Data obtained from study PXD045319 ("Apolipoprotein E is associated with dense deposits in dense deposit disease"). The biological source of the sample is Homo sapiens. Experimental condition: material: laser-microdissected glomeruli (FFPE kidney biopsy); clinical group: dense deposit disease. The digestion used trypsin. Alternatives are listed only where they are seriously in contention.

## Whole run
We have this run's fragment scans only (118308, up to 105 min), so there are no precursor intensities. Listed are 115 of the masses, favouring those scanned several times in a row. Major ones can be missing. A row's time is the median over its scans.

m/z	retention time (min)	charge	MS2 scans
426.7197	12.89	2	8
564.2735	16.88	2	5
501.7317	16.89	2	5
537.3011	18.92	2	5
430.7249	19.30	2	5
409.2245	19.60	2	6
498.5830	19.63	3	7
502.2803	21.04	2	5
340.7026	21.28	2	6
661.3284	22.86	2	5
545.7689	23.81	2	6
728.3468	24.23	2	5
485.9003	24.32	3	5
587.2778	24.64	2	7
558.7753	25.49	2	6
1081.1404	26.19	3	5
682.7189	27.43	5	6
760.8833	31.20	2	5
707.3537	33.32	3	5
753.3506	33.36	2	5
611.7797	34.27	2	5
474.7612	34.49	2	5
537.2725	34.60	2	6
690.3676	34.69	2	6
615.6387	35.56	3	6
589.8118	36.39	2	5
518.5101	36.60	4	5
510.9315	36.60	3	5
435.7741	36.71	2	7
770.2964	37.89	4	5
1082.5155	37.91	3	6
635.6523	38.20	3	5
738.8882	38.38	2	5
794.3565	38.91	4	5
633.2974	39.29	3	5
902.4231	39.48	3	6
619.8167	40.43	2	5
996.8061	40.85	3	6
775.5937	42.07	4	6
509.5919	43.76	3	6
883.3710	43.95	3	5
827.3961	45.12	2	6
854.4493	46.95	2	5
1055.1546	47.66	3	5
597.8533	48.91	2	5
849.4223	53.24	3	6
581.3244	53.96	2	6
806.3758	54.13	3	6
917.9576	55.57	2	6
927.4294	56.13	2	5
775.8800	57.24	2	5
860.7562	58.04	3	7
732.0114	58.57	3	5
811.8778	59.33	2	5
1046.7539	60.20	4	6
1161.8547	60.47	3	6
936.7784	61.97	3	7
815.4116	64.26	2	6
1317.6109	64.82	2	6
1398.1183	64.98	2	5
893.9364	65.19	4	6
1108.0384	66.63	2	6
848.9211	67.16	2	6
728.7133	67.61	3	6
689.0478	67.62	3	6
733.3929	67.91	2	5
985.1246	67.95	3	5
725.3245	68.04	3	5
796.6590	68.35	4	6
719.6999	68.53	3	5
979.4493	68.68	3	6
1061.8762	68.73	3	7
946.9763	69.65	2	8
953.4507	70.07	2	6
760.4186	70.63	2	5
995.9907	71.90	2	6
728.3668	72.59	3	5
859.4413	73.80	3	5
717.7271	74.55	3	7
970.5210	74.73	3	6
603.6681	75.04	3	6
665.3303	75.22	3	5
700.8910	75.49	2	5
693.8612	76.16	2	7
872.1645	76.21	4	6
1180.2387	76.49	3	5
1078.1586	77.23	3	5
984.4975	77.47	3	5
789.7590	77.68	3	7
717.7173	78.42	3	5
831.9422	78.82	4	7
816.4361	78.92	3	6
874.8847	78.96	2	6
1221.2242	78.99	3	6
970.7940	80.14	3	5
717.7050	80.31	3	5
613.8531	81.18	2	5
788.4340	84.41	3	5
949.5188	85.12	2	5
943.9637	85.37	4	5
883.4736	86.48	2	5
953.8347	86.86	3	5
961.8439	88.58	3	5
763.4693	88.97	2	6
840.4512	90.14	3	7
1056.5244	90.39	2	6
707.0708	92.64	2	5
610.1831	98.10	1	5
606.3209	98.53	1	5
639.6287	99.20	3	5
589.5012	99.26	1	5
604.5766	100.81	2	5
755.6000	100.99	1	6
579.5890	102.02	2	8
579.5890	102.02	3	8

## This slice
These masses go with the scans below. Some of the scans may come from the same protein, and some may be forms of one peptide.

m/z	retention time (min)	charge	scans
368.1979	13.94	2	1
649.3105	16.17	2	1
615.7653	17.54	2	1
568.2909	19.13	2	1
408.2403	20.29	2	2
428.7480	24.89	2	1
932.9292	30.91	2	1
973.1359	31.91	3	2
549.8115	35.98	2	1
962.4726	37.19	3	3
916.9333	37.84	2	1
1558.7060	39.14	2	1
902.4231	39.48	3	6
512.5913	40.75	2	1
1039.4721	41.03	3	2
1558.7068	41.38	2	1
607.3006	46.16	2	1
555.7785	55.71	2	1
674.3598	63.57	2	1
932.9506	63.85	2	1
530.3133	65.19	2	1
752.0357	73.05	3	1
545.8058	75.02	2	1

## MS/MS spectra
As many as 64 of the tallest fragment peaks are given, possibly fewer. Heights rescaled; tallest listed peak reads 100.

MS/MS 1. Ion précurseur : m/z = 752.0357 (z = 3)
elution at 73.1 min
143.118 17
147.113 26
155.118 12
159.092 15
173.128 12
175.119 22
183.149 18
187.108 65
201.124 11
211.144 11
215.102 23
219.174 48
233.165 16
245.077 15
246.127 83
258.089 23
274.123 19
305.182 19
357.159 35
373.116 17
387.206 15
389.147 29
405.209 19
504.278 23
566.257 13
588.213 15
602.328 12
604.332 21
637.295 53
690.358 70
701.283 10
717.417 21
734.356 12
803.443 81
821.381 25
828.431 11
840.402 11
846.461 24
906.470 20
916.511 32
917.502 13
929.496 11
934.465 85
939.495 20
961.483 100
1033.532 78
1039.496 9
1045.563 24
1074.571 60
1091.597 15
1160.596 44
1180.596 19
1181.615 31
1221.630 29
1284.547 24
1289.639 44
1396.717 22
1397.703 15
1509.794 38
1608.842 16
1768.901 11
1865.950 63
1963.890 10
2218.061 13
Putative peptide: C[+57.0215]LDPC[+57.0215]VISQEIMEK[+14.0157]YNIK
How sure: favoured, 70%
Alternatives: C[+57.0215]LDPC[+57.0215]VISQEIME[+14.0157]KYNIK (outside chance, 10%); something else (outside chance, 20%)
Positional isomers that this scan does not fully resolve.
Identified fragments (first sequence): 147.113 -> y1, 246.127 -> a2, 274.123 -> b2, 357.159 -> int. PC[+57.0215]V, 373.116 -> int. DPC[+57.0215], 389.147 -> b3, 690.358 -> y11-NH3²⁺, 939.495 -> y7, 1181.615 -> y9, 1396.717 -> y11, 1509.794 -> y12, 1608.842 -> y13, 1768.901 -> y14, 1865.950 -> y15

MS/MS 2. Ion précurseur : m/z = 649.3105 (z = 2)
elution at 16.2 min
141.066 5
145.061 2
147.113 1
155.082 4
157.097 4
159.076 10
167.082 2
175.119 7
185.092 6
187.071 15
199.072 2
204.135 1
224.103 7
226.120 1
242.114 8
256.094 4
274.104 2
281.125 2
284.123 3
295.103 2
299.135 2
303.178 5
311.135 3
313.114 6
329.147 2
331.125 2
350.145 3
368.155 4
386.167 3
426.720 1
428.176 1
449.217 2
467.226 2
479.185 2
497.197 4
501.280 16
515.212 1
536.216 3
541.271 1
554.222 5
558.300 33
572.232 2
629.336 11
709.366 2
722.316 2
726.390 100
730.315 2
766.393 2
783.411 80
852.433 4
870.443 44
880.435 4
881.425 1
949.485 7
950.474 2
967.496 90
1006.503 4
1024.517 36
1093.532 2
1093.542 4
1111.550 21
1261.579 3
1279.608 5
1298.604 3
Putative peptide: GESGPSGPAGPTGAR
How sure: secure, 99%
Identified fragments: 145.061 -> int. SG, 155.082 -> int. GP, 157.097 -> int. PS-CO, 159.076 -> a2, 167.082 -> int. PS-H2O, 175.119 -> y1, 185.092 -> int. PS, 187.071 -> b2, 224.103 -> int. SGP-H2O, 226.120 -> int. GPA, 242.114 -> int. SGP, 256.094 -> b3-H2O, 274.104 -> b3, 299.135 -> int. GPSG, 303.178 -> y3, 313.114 -> b4-H2O, 329.147 -> int. SGPS, 331.125 -> b4, 426.720 -> y10-H2O²⁺, 428.176 -> b5, 467.226 -> int. PSGPAG, 497.197 -> b6-H2O, 501.280 -> y5, 515.212 -> b6, 541.271 -> y6-NH3, 554.222 -> b7-H2O, 558.300 -> y6, 572.232 -> b7, 629.336 -> y7, 709.366 -> y8-NH3, 722.316 -> b9-H2O, 726.390 -> y8, 783.411 -> y9, 852.433 -> y10-H2O, 870.443 -> y10, 949.485 -> y11-H2O, 950.474 -> y11-NH3, 967.496 -> y11, 1006.503 -> y12-H2O, 1024.517 -> y12, 1093.542 -> y13-H2O, 1111.550 -> y13

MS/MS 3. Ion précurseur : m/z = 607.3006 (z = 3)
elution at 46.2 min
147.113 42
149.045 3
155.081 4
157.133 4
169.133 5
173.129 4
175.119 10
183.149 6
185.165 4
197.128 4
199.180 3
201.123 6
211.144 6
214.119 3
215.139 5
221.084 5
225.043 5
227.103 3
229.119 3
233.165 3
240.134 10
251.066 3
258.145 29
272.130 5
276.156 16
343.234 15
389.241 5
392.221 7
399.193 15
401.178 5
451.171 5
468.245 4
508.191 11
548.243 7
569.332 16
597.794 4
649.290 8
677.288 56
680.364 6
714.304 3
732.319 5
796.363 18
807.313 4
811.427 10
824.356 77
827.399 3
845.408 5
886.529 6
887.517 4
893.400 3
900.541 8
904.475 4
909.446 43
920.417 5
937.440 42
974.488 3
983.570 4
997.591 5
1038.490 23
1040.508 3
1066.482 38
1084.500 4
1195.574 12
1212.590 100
Putative peptide: EKDIMDLYNQPEPVK picked at isotope +1
How sure: probable, 90%
Identified fragments: 147.113 -> y1, 240.134 -> b2-H2O, 258.145 -> b2, 343.234 -> y3, 468.245 -> b4-H2O, 569.332 -> y5, 680.364 -> y6-NH3, 714.304 -> b6-H2O, 732.319 -> b6, 811.427 -> y7, 827.399 -> b7-H2O, 845.408 -> b7, 974.488 -> y8

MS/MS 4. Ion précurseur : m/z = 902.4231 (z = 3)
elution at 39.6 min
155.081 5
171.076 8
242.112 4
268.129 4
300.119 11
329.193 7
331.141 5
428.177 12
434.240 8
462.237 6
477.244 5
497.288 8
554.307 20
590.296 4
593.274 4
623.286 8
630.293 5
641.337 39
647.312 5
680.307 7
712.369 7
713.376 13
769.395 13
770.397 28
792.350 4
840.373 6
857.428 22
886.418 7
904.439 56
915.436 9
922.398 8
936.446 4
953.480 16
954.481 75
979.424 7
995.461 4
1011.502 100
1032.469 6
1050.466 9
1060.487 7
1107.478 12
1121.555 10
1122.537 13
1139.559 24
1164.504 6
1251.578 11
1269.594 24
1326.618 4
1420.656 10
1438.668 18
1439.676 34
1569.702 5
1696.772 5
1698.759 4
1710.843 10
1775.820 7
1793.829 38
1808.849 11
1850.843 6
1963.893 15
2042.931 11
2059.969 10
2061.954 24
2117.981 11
Putative peptide: no reliable match

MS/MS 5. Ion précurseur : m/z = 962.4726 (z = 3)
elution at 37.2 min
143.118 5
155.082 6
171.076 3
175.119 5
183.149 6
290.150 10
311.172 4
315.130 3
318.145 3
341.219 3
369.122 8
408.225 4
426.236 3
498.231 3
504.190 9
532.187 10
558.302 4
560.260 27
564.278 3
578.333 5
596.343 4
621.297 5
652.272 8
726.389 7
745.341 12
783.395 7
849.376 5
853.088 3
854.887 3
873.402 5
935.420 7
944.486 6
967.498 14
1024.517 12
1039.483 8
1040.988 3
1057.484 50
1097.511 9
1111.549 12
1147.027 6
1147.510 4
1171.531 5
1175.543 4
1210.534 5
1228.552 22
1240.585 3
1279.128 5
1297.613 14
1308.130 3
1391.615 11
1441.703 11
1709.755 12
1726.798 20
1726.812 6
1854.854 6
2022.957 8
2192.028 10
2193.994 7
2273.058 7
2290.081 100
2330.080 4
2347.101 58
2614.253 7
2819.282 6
Putative peptide: not identified

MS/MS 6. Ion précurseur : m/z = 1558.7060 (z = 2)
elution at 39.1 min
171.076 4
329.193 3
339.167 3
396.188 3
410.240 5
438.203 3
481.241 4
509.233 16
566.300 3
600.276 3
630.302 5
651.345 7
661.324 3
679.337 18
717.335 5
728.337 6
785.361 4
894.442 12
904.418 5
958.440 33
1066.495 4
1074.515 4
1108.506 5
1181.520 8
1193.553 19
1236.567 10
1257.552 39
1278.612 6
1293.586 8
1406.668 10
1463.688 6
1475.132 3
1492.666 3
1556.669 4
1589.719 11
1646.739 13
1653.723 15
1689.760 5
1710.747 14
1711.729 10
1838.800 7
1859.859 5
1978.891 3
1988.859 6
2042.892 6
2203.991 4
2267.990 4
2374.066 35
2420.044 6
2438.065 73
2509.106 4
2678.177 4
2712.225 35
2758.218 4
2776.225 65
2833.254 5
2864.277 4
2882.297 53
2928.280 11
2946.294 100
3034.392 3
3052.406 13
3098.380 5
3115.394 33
Putative peptide: GLP[+15.9949]GPP[+15.9949]GAP[+15.9949]GPQGFQGPP[+15.9949]GEP[+15.9949]GEP[+15.9949]GASGPM[+15.9949]GPR
How sure: favoured, 65%
Alternatives: GLP[+15.9949]GP[+15.9949]PGAP[+15.9949]GPQGFQGPP[+15.9949]GEP[+15.9949]GEP[+15.9949]GASGPM[+15.9949]GPR (outside chance, 5%); something else (outside chance, 30%)
Positional isomers that this scan does not fully resolve.
Identified fragments (first sequence): 171.076 -> int. P[+15.9949]G, 329.193 -> y3, 339.167 -> int. PP[+15.9949]GA, 396.188 -> int. P[+15.9949]GPQ, 509.233 -> int. P[+15.9949]GPP[+15.9949]GA, 600.276 -> int. P[+15.9949]GPQGF, 630.302 -> y6, 651.345 -> a8, 661.324 -> b8-H2O, 679.337 -> b8, 717.335 -> y7, 894.442 -> y10-CH4SO, 958.440 -> y10, 1074.515 -> b12, 1193.553 -> y13-CH4SO, 1257.552 -> y13, 1278.612 -> b14, 1406.668 -> b15, 1463.688 -> b16, 1492.666 -> y16-CH4SO, 1556.669 -> y16, 1589.719 -> y17-CH4SO, 1646.739 -> y18-CH4SO, 1653.723 -> y17, 1710.747 -> y18, 1838.800 -> y19, 1859.859 -> b20, 1978.891 -> y21-CH4SO, 2042.892 -> y21, 2203.991 -> y23-CH4SO, 2267.990 -> y23, 2374.066 -> y25-CH4SO, 2420.044 -> y25-H2O, 2438.065 -> y25, 2509.106 -> y26, 2712.225 -> y29-CH4SO, 2758.218 -> y29-H2O, 2776.225 -> y29, 2833.254 -> y30, 2882.297 -> y31-CH4SO, 2928.280 -> y31-H2O, 2946.294 -> y31

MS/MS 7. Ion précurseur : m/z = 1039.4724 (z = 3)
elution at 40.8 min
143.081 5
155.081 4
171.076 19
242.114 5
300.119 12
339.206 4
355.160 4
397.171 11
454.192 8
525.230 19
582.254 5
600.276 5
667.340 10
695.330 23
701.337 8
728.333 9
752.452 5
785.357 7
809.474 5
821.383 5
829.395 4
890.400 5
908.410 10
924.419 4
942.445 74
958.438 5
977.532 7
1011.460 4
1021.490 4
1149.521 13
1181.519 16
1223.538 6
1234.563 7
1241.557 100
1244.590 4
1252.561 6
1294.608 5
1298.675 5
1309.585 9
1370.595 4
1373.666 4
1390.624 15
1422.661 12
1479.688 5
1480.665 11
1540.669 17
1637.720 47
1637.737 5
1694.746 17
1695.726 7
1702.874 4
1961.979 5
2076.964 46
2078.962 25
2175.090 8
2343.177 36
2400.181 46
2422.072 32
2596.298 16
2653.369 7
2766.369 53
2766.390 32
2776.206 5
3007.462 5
Putative peptide: GLP[+15.9949]GP[+15.9949]P[+15.9949]GAP[+15.9949]GPQGFQGPP[+15.9949]GEP[+15.9949]GEP[+15.9949]GASGPMGPR
How sure: uncertain, 40%
Alternatives: something else (uncertain, 60%)
Identified fragments: 242.114 -> int. P[+15.9949]GA, 300.119 -> int. P[+15.9949]GE, 355.160 -> int. P[+15.9949]P[+15.9949]GA, 397.171 -> int. P[+15.9949]GP[+15.9949]P[+15.9949], 454.192 -> int. P[+15.9949]GP[+15.9949]P[+15.9949]G, 525.230 -> int. P[+15.9949]GP[+15.9949]P[+15.9949]GA, 600.276 -> int. P[+15.9949]GPQGF, 667.340 -> a8, 695.330 -> b8, 701.337 -> y7, 829.395 -> y9, 942.445 -> y10, 1223.538 -> y13-H2O, 1241.557 -> y13, 1294.608 -> b14, 1370.595 -> y14, 1422.661 -> b15, 1479.688 -> b16, 1540.669 -> y16, 1637.720 -> y17, 1694.746 -> y18, 2422.072 -> y25, 2776.206 -> y29

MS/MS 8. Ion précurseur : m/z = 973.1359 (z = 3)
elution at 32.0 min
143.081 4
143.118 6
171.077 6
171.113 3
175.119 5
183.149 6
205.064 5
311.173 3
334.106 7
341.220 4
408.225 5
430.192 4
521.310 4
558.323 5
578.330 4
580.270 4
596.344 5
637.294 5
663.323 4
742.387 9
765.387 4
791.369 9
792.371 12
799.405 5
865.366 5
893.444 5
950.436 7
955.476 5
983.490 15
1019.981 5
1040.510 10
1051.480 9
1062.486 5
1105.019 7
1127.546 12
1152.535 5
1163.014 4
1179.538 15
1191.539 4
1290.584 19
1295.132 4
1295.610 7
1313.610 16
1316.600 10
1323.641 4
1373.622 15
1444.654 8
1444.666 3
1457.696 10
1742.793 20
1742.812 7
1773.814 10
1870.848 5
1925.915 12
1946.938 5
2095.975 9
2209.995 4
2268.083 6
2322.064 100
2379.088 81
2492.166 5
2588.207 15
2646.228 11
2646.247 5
Putative peptide: GLTGPIGP[+15.9949]P[+15.9949]GP[+15.9949]AGAP[+15.9949]GDKGESGPSGP[+15.9949]AGPTGAR
How sure: outside chance, 35%
Alternatives: GLTGPIGP[+15.9949]P[+15.9949]GP[+15.9949]AGAP[+15.9949]GDKGESGPSGPAGP[+15.9949]TGAR (outside chance, 35%); something else (outside chance, 30%)
Positional isomers that this scan does not fully resolve.
Identified fragments (first sequence): 143.081 -> int. GP[+15.9949]-CO, 143.118 -> a2, 171.077 -> int. GP[+15.9949], 171.113 -> b2, 175.119 -> y1, 311.173 -> b4-H2O, 408.225 -> b5-H2O, 430.192 -> int. DKGE, 521.310 -> b6-H2O, 578.330 -> b7-H2O, 596.344 -> b7, 742.387 -> y8, 799.405 -> y9, 983.490 -> y11, 1019.981 -> y23²⁺, 1040.510 -> y12, 1051.480 -> b24-NH3²⁺, 1105.019 -> y25²⁺, 1127.546 -> y13, 1152.535 -> y26-H2O²⁺, 1295.132 -> y29²⁺, 1295.610 -> y15-H2O, 1313.610 -> y15, 1323.641 -> y30²⁺, 1773.814 -> b20-NH3, 1925.915 -> y22, 2095.975 -> y24, 2322.064 -> y26, 2379.088 -> y27, 2492.166 -> y28, 2646.247 -> y30

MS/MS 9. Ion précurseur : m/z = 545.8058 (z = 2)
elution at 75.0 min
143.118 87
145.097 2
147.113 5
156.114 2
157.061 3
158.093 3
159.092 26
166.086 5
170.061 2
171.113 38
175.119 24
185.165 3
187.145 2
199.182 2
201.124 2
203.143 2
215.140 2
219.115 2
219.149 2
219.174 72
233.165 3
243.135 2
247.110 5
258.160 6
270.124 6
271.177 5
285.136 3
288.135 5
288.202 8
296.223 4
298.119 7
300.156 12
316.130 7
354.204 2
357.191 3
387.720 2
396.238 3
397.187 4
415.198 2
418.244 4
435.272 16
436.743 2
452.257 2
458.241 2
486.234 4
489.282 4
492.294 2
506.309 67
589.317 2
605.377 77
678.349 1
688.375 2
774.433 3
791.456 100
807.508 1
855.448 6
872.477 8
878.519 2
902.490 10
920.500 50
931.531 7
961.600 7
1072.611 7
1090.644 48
Putative peptide: no peptide assigned

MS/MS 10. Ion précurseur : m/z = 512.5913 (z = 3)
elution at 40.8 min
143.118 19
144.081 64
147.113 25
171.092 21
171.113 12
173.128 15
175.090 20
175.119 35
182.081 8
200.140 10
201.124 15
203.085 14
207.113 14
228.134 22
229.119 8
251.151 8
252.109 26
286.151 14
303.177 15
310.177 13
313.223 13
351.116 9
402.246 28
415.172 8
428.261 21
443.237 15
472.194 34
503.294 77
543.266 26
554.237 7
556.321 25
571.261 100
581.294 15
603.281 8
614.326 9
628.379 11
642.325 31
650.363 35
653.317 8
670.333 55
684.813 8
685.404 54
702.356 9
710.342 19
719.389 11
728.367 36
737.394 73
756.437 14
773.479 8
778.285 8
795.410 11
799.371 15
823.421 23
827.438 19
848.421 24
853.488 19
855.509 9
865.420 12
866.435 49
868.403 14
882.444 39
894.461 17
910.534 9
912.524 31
Putative peptide: HNYGVVESFTVQR
How sure: secure, 99%
Identified fragments: 173.128 -> int. TV-CO, 175.119 -> y1, 200.140 -> int. VQ-CO, 201.124 -> int. TV, 228.134 -> int. VQ, 229.119 -> int. VE, 252.109 -> b2, 286.151 -> y2-NH3, 303.177 -> y2, 402.246 -> y3, 415.172 -> b3, 472.194 -> b4, 503.294 -> y4, 543.266 -> a5, 554.237 -> b5-NH3, 571.261 -> b5, 650.363 -> y5, 670.333 -> b6, 719.389 -> y6-H2O, 737.394 -> y6, 799.371 -> b7, 848.421 -> y7-H2O, 866.435 -> y7

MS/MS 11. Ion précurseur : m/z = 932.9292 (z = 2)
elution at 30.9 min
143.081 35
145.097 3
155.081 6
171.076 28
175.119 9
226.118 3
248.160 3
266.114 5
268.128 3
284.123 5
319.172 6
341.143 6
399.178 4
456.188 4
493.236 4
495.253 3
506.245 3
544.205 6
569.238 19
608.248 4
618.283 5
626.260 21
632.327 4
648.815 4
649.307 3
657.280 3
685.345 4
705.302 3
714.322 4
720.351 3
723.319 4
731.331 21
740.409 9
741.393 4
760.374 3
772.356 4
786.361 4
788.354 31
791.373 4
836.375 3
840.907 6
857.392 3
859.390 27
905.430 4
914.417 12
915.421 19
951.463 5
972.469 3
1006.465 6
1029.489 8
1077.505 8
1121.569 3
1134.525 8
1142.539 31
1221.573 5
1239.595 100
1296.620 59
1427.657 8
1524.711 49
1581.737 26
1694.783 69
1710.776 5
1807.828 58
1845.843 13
Putative peptide: GP[+15.9949]P[+15.9949]GPMGPP[+15.9949]GLAGP[+15.9949]P[+15.9949]GESGR
How sure: favoured, 75%
Alternatives: something else (outside chance, 25%)
Identified fragments: 143.081 -> a2, 155.081 -> int. GP, 171.076 -> b2, 175.119 -> y1, 266.114 -> b3-H2O, 268.128 -> int. P[+15.9949]GP, 284.123 -> b3, 319.172 -> y3, 341.143 -> b4, 456.188 -> int. P[+15.9949]GPMG, 506.245 -> y11-H2O²⁺, 569.238 -> b6, 608.248 -> b7-H2O, 618.283 -> y6, 626.260 -> b7, 648.815 -> y14²⁺, 705.302 -> b8-H2O, 723.319 -> b8, 731.331 -> y7, 788.354 -> y8, 791.373 -> y17²⁺, 859.390 -> y9, 972.469 -> y10, 1006.465 -> b11, 1029.489 -> y11, 1077.505 -> b12, 1134.525 -> b13, 1142.539 -> y12, 1221.573 -> y13-H2O, 1239.595 -> y13, 1296.620 -> y14, 1427.657 -> y15, 1524.711 -> y16, 1581.737 -> y17, 1694.783 -> y18, 1807.828 -> y19

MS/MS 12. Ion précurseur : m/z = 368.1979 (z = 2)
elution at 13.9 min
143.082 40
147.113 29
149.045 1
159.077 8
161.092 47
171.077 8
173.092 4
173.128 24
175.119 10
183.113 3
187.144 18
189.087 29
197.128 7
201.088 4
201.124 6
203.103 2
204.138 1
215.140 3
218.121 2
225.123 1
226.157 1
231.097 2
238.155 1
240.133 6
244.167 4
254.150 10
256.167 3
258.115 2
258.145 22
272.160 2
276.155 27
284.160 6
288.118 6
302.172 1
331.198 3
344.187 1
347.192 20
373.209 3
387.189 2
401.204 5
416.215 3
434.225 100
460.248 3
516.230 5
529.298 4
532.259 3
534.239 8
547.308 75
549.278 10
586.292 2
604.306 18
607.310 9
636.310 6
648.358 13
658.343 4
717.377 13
Putative peptide: STISAEK
How sure: secure, 99%
Identified fragments: 147.113 -> y1, 159.077 -> int. SA, 161.092 -> a2, 171.077 -> b2-H2O, 173.092 -> int. AE-CO, 173.128 -> int. IS-CO, 183.113 -> int. IS-H2O, 187.144 -> int. TI-CO, 189.087 -> b2, 197.128 -> int. TI-H2O, 201.088 -> int. AE, 201.124 -> int. IS, 215.140 -> int. TI, 254.150 -> int. ISA-H2O, 258.145 -> y2-H2O, 272.160 -> int. ISA, 276.155 -> y2, 284.160 -> b3-H2O, 288.118 -> int. SAE, 302.172 -> b3, 347.192 -> y3, 373.209 -> int. TISA, 401.204 -> int. ISAE, 416.215 -> y4-H2O, 434.225 -> y4, 529.298 -> y5-H2O, 547.308 -> y5, 648.358 -> y6

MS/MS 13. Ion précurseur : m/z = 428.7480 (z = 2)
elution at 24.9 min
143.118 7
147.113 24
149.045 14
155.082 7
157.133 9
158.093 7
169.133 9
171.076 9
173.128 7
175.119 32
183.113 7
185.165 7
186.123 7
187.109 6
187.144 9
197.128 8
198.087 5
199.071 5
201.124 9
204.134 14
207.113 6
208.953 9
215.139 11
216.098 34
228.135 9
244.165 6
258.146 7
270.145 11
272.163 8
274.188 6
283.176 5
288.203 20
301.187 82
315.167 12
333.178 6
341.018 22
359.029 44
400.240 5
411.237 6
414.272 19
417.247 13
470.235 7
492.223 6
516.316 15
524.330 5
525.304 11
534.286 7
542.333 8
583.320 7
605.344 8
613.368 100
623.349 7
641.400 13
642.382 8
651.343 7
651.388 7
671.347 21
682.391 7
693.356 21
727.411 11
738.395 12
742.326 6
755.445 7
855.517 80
Putative peptide: TNVQLPGK
How sure: secure, 99%
Identified fragments: 147.113 -> y1, 186.123 -> y2-H2O, 187.109 -> y2-NH3, 198.087 -> b2-H2O, 199.071 -> b2-NH3, 204.134 -> y2, 216.098 -> b2, 283.176 -> y3-H2O, 301.187 -> y3, 315.167 -> b3, 414.272 -> y4, 525.304 -> y5-NH3, 542.333 -> y5, 641.400 -> y6, 693.356 -> b7-NH3, 755.445 -> y7

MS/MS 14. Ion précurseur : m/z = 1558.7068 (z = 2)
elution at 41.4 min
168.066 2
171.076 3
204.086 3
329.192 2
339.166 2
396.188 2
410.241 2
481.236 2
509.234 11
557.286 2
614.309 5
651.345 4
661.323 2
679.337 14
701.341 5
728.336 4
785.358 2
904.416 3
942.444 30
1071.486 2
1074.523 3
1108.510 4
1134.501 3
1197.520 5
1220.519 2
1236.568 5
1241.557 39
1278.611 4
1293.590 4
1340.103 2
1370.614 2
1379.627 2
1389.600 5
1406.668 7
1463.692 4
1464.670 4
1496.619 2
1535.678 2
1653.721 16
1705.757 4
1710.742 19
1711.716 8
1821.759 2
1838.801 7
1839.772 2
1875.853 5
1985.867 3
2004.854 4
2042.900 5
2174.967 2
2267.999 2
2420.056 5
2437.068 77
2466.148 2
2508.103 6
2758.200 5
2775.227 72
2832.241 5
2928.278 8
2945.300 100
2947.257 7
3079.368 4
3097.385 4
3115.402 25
Putative peptide: GLP[+15.9949]GPP[+15.9949]GAP[+15.9949]GPQGFQGP[+15.9949]P[+15.9949]GEP[+15.9949]GEP[+15.9949]GASGPMGPR
How sure: uncertain, 40%
Alternatives: something else (uncertain, 60%)
Identified fragments: 329.192 -> y3, 339.166 -> int. PP[+15.9949]GA, 396.188 -> int. P[+15.9949]GPQ, 509.234 -> int. P[+15.9949]GPP[+15.9949]GA, 557.286 -> y5, 614.309 -> y6, 651.345 -> a8, 679.337 -> b8, 701.341 -> y7, 942.444 -> y10, 1071.486 -> y11, 1074.523 -> b12, 1134.501 -> y23²⁺, 1241.557 -> y13, 1278.611 -> b14, 1340.103 -> y28²⁺, 1406.668 -> b15, 1463.692 -> b16, 1653.721 -> y17, 1710.742 -> y18, 1821.759 -> y19-NH3, 1838.801 -> y19, 1875.853 -> b20, 1985.867 -> y20, 2042.900 -> y21, 2174.967 -> b23, 2267.999 -> y23, 2420.056 -> y25-H2O, 2758.200 -> y29-H2O, 2928.278 -> y31-H2O

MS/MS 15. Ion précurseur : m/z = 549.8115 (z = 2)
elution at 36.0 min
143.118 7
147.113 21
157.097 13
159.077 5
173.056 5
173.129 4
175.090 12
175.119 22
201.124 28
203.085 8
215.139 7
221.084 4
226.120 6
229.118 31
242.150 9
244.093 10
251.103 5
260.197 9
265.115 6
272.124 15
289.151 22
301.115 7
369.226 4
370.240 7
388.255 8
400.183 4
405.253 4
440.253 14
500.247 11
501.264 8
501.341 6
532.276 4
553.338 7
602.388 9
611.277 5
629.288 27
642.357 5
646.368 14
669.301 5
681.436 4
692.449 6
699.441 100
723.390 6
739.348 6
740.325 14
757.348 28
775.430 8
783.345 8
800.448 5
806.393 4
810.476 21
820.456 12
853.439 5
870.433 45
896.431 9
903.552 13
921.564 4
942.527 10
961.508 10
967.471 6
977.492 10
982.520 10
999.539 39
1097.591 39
Putative peptide: VGDQPTLQLK
How sure: secure, 99%
Identified fragments: 147.113 -> y1, 157.097 -> b2, 260.197 -> y2, 272.124 -> b3, 301.115 -> int. GDQ, 388.255 -> y3, 400.183 -> b4, 440.253 -> int. QPTL, 501.341 -> y4, 553.338 -> int. PTLQL, 602.388 -> y5, 681.436 -> y6-H2O, 699.441 -> y6, 810.476 -> y7-NH3, 942.527 -> y8, 982.520 -> y9-NH3, 999.539 -> y9
Probably co-isolated: MALNMNNYK, 2+, precursor 549.76. Ions: 203.085 -> b2, 669.301 -> y5, 783.345 -> y6, 896.431 -> y7, 967.471 -> y8

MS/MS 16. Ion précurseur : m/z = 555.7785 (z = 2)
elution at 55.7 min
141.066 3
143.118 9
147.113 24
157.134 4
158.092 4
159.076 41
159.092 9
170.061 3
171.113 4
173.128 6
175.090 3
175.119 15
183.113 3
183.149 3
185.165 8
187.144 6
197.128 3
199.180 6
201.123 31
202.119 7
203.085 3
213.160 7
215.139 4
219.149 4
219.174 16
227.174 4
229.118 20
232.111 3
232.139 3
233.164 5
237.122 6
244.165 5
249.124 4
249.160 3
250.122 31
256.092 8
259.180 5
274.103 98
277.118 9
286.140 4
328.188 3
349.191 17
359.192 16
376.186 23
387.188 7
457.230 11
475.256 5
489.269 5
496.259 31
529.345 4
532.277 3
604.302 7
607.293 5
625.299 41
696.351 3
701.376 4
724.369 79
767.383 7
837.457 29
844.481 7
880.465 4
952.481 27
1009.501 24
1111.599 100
Putative peptide: TGDIVEFVCK
How sure: secure, 99%
Identified fragments: 141.066 -> b2-H2O, 147.113 -> y1, 159.076 -> b2, 175.090 -> int. VC-CO, 185.165 -> int. IV-CO, 201.123 -> int. DI-CO, 203.085 -> int. VC, 213.160 -> int. IV, 229.118 -> int. DI, 232.111 -> y2-H2O, 249.124 -> int. EF-CO, 250.122 -> y2, 256.092 -> b3-H2O, 274.103 -> b3, 277.118 -> int. EF, 286.140 -> int. GDI, 328.188 -> int. DIV, 349.191 -> y3, 359.192 -> a4, 376.186 -> int. VEF, 387.188 -> b4, 457.230 -> int. DIVE, 475.256 -> int. VEFV, 489.269 -> int. IVEF, 496.259 -> y4, 607.293 -> y5-H2O, 625.299 -> y5, 724.369 -> y6, 837.457 -> y7, 952.481 -> y8, 1009.501 -> y9

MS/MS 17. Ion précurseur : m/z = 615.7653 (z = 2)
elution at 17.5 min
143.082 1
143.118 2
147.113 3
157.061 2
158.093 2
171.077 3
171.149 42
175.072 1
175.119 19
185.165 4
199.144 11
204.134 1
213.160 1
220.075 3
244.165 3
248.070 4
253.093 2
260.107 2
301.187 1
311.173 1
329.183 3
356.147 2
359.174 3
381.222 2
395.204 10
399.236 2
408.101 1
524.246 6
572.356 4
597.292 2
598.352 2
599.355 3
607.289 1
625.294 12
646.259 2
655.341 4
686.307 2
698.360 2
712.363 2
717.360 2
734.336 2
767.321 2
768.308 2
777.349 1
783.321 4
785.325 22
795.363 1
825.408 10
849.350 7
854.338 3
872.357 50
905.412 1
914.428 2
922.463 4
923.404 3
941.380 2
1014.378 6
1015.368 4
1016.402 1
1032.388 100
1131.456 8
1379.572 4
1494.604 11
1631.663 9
Putative peptide: VVC[+57.0215]SC[+57.0215]TEGYR
How sure: secure, 99%
Identified fragments: 158.093 -> y1-NH3, 171.149 -> a2, 175.119 -> y1, 199.144 -> b2, 220.075 -> int. C[+57.0215]S-CO, 248.070 -> int. C[+57.0215]S, 260.107 -> int. VC[+57.0215], 359.174 -> b3, 395.204 -> y3, 408.101 -> int. C[+57.0215]SC[+57.0215], 524.246 -> y4, 607.289 -> y5-H2O, 625.294 -> y5, 767.321 -> y6-H2O, 785.325 -> y6, 854.338 -> y7-H2O, 872.357 -> y7, 1014.378 -> y8-H2O, 1015.368 -> y8-NH3, 1032.388 -> y8, 1131.456 -> y9

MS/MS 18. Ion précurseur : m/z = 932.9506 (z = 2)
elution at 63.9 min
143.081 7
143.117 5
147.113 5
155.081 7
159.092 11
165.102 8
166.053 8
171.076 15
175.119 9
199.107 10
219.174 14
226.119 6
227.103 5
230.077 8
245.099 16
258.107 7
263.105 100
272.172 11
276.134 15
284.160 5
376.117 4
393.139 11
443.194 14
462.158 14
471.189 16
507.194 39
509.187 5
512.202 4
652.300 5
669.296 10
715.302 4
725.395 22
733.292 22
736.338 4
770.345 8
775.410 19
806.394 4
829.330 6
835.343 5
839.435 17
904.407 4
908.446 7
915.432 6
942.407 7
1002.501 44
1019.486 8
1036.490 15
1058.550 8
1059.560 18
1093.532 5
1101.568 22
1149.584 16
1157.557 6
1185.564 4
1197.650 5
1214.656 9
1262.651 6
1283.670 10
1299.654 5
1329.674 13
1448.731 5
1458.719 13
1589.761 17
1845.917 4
Putative peptide: FQMEDLVYNPEQVPR
How sure: secure, 99%
Identified fragments: 175.119 -> y1, 272.172 -> y2, 276.134 -> b2, 376.117 -> int. MED, 725.395 -> y6, 839.435 -> y7, 1002.501 -> y8, 1101.568 -> y9, 1214.656 -> y10, 1329.674 -> y11, 1458.719 -> y12, 1589.761 -> y13

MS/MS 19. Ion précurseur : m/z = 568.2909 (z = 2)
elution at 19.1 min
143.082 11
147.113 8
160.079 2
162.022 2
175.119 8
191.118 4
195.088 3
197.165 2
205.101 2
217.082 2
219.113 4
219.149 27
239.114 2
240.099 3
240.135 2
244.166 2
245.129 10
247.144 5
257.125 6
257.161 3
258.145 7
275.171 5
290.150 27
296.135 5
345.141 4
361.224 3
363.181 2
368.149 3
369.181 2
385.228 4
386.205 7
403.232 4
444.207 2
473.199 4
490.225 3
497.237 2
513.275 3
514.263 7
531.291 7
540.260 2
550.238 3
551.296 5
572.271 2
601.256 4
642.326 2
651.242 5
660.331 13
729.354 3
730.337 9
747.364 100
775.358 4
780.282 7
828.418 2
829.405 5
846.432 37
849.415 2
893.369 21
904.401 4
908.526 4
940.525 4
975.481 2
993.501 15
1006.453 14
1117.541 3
Putative peptide: AAFVSEQQQK
How sure: secure, 99%
Identified fragments: 143.082 -> b2, 147.113 -> y1, 191.118 -> int. AF-CO, 217.082 -> int. SE, 219.113 -> int. AF, 219.149 -> int. FV-CO, 247.144 -> int. FV, 257.125 -> int. QQ, 257.161 -> y2-H2O, 258.145 -> y2-NH3, 275.171 -> y2, 290.150 -> b3, 345.141 -> int. SEQ, 386.205 -> y3-NH3, 403.232 -> y3, 444.207 -> int. VSEQ, 473.199 -> int. SEQQ, 513.275 -> y4-H2O, 514.263 -> y4-NH3, 531.291 -> y4, 642.326 -> y5-H2O, 660.331 -> y5, 729.354 -> y6-H2O, 730.337 -> y6-NH3, 747.364 -> y6, 828.418 -> y7-H2O, 829.405 -> y7-NH3, 846.432 -> y7, 975.481 -> y8-H2O, 993.501 -> y8

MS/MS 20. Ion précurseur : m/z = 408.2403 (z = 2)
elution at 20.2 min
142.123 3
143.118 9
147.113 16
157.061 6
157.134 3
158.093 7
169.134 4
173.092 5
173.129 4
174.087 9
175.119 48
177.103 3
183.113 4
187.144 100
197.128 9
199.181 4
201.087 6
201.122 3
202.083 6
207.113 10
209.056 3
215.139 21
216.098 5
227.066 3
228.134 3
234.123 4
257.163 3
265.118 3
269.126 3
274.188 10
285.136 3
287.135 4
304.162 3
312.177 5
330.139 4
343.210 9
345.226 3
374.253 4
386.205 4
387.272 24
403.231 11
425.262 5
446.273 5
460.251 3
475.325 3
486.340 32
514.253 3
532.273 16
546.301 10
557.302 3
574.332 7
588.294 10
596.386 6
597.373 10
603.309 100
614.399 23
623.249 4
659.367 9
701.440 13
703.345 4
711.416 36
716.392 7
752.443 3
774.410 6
Putative peptide: NSQVLVR
How sure: secure, 99%
Identified fragments: 158.093 -> y1-NH3, 174.087 -> a2, 175.119 -> y1, 202.083 -> b2, 257.163 -> y2-NH3, 274.188 -> y2, 330.139 -> b3, 387.272 -> y3, 486.340 -> y4, 597.373 -> y5-NH3, 614.399 -> y5

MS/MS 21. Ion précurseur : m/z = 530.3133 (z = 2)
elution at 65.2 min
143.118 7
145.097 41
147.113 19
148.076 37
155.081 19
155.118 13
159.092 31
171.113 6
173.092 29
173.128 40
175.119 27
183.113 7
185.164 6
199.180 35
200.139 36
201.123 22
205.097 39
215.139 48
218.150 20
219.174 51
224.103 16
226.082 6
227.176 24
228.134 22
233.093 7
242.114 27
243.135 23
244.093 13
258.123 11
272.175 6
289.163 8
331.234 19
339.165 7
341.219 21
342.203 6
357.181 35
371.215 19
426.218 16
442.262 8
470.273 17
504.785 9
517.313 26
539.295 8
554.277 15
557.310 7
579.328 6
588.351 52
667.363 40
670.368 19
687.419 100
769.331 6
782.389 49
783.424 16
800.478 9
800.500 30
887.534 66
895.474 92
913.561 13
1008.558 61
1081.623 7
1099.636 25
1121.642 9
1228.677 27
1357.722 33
Putative peptide: ATSIVAWLAK
How sure: secure, 99%
Identified fragments: 145.097 -> a2, 147.113 -> y1, 155.081 -> b2-H2O, 159.092 -> W immonium, 173.092 -> b2, 200.139 -> y2-H2O, 201.123 -> y2-NH3, 218.150 -> y2, 242.114 -> b3-H2O, 331.234 -> y3, 470.273 -> int. IVAW, 517.313 -> y4, 588.351 -> y5, 687.419 -> y6, 800.500 -> y7, 887.534 -> y8
Probably co-isolated: LENLLLLDLQHNR, 3+, precursor 530.97. Ions: 175.119 -> y1, 243.135 -> b2, 289.163 -> y2, 426.218 -> y3, 554.277 -> y4, 667.363 -> y5, 782.389 -> y6, 895.474 -> y7, 1008.558 -> y8, 1121.642 -> y9

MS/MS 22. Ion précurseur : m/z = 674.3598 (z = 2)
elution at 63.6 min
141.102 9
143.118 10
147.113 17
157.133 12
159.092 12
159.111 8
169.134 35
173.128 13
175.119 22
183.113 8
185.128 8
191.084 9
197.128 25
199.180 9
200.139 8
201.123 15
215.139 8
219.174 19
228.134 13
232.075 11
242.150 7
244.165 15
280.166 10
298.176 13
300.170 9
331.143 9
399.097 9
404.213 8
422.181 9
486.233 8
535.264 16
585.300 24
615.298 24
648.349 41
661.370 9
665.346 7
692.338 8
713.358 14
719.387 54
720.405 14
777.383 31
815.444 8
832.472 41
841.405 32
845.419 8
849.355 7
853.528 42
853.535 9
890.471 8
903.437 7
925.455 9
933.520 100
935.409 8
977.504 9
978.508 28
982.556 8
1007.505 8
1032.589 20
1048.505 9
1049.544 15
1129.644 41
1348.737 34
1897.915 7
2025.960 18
Putative peptide: MSPVTIALISC[+57.0215]R
How sure: secure, 99%
Identified fragments: 175.119 -> y1, 191.084 -> a2, 280.166 -> int. PVT-H2O, 298.176 -> int. PVT, 422.181 -> y3, 535.264 -> y4, 648.349 -> y5, 719.387 -> y6, 815.444 -> y7-NH3, 832.472 -> y7, 933.520 -> y8, 1032.589 -> y9, 1129.644 -> y10

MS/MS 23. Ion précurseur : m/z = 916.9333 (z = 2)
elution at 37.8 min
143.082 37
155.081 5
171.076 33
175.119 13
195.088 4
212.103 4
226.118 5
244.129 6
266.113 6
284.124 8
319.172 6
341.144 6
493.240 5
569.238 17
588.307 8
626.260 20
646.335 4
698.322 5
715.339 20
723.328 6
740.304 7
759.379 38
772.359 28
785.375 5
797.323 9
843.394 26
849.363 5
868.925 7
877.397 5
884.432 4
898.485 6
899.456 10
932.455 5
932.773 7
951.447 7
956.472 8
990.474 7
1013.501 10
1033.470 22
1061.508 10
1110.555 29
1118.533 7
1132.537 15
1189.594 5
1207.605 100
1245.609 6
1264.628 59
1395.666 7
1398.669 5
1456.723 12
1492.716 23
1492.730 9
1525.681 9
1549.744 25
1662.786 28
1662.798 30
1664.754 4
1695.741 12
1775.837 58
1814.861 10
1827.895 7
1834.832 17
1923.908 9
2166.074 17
Putative peptide: GP[+15.9949]P[+15.9949]GPMGPPGLAGPP[+15.9949]GESGR
How sure: favoured, 70%
Alternatives: something else (outside chance, 30%)
Identified fragments: 143.082 -> a2, 155.081 -> int. GP, 171.076 -> b2, 175.119 -> y1, 226.118 -> int. AGP, 266.113 -> b3-H2O, 284.124 -> b3, 319.172 -> y3, 341.144 -> b4, 569.238 -> b6, 626.260 -> b7, 715.339 -> y7, 772.359 -> y8, 843.394 -> y9, 956.472 -> y10, 990.474 -> b11, 1013.501 -> y11, 1061.508 -> b12, 1110.555 -> y12, 1118.533 -> b13, 1189.594 -> y13-H2O, 1207.605 -> y13, 1264.628 -> y14, 1395.666 -> y15, 1492.716 -> y16, 1549.744 -> y17, 1662.786 -> y18, 1775.837 -> y19

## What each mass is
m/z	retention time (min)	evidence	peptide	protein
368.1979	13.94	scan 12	STISAEK	CFHR2
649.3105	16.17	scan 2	GESGPSGPAGPTGAR	COL1A1
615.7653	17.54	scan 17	VVC[+57.0215]SC[+57.0215]TEGYR	F9
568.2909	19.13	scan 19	AAFVSEQQQK	ITGA3
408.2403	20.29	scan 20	NSQVLVR	RDH12
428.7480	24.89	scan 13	TNVQLPGK	RDH12
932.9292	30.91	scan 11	GP[+15.9949]P[+15.9949]GPMGPP[+15.9949]GLAGP[+15.9949]P[+15.9949]GESGR (uncertain)	COL1A1, if the peptide is right
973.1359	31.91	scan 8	GLTGPIGP[+15.9949]P[+15.9949]GP[+15.9949]AGAP[+15.9949]GDKGESGPSGP[+15.9949]AGPTGAR (only a guess)	COL1A1, if the peptide is right
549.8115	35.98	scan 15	VGDQPTLQLK	IL36A
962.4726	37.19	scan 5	unassigned	-
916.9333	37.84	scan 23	GP[+15.9949]P[+15.9949]GPMGPPGLAGPP[+15.9949]GESGR (uncertain)	COL1A1, if the peptide is right
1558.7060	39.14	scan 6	GLP[+15.9949]GPP[+15.9949]GAP[+15.9949]GPQGFQGPP[+15.9949]GEP[+15.9949]GEP[+15.9949]GASGPM[+15.9949]GPR (uncertain)	COL1A1, if the peptide is right
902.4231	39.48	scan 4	unassigned	-
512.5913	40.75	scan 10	HNYGVVESFTVQR	HLA-DRB1
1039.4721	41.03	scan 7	GLP[+15.9949]GP[+15.9949]P[+15.9949]GAP[+15.9949]GPQGFQGPP[+15.9949]GEP[+15.9949]GEP[+15.9949]GASGPMGPR (only a guess)	COL1A1, if the peptide is right
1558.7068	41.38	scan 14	GLP[+15.9949]GPP[+15.9949]GAP[+15.9949]GPQGFQGP[+15.9949]P[+15.9949]GEP[+15.9949]GEP[+15.9949]GASGPMGPR (only a guess)	COL1A1, if the peptide is right
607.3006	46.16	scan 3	EKDIMDLYNQPEPVK picked at isotope +1	IL36A
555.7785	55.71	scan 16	TGDIVEFVCK	CFHR2
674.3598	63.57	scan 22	MSPVTIALISC[+57.0215]R	IL36A
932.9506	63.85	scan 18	FQMEDLVYNPEQVPR	A2ML1
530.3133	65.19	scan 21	ATSIVAWLAK	A2ML1
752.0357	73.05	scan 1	C[+57.0215]LDPC[+57.0215]VISQEIMEK[+14.0157]YNIK (uncertain)	CFHR2, if the peptide is right
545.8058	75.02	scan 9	unassigned	-

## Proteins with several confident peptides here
- Scans 3, 15 and 22: 3 peptides of Interleukin-36 alpha (IL36A, Q9UHA7). These scans cover residues 39-50 and 79-103 of its 158 residues.
- Scans 12 and 16: 2 peptides of Complement factor H-related protein 2 (CFHR2, P36980). These scans cover residues 142-148 and 233-242 of its 270 residues. Scan 1 may belong here too.
- Scans 13 and 20: 2 peptides of Retinol dehydrogenase 12 (RDH12, Q96NR8). These scans cover residues 33-40 and 89-95 of its 316 residues.
- Scans 18 and 21: 2 peptides of Alpha-2-macroglobulin-like protein 1 (A2ML1, A8K2U0). These scans cover residues 419-433 and 1218-1227 of its 1454 residues.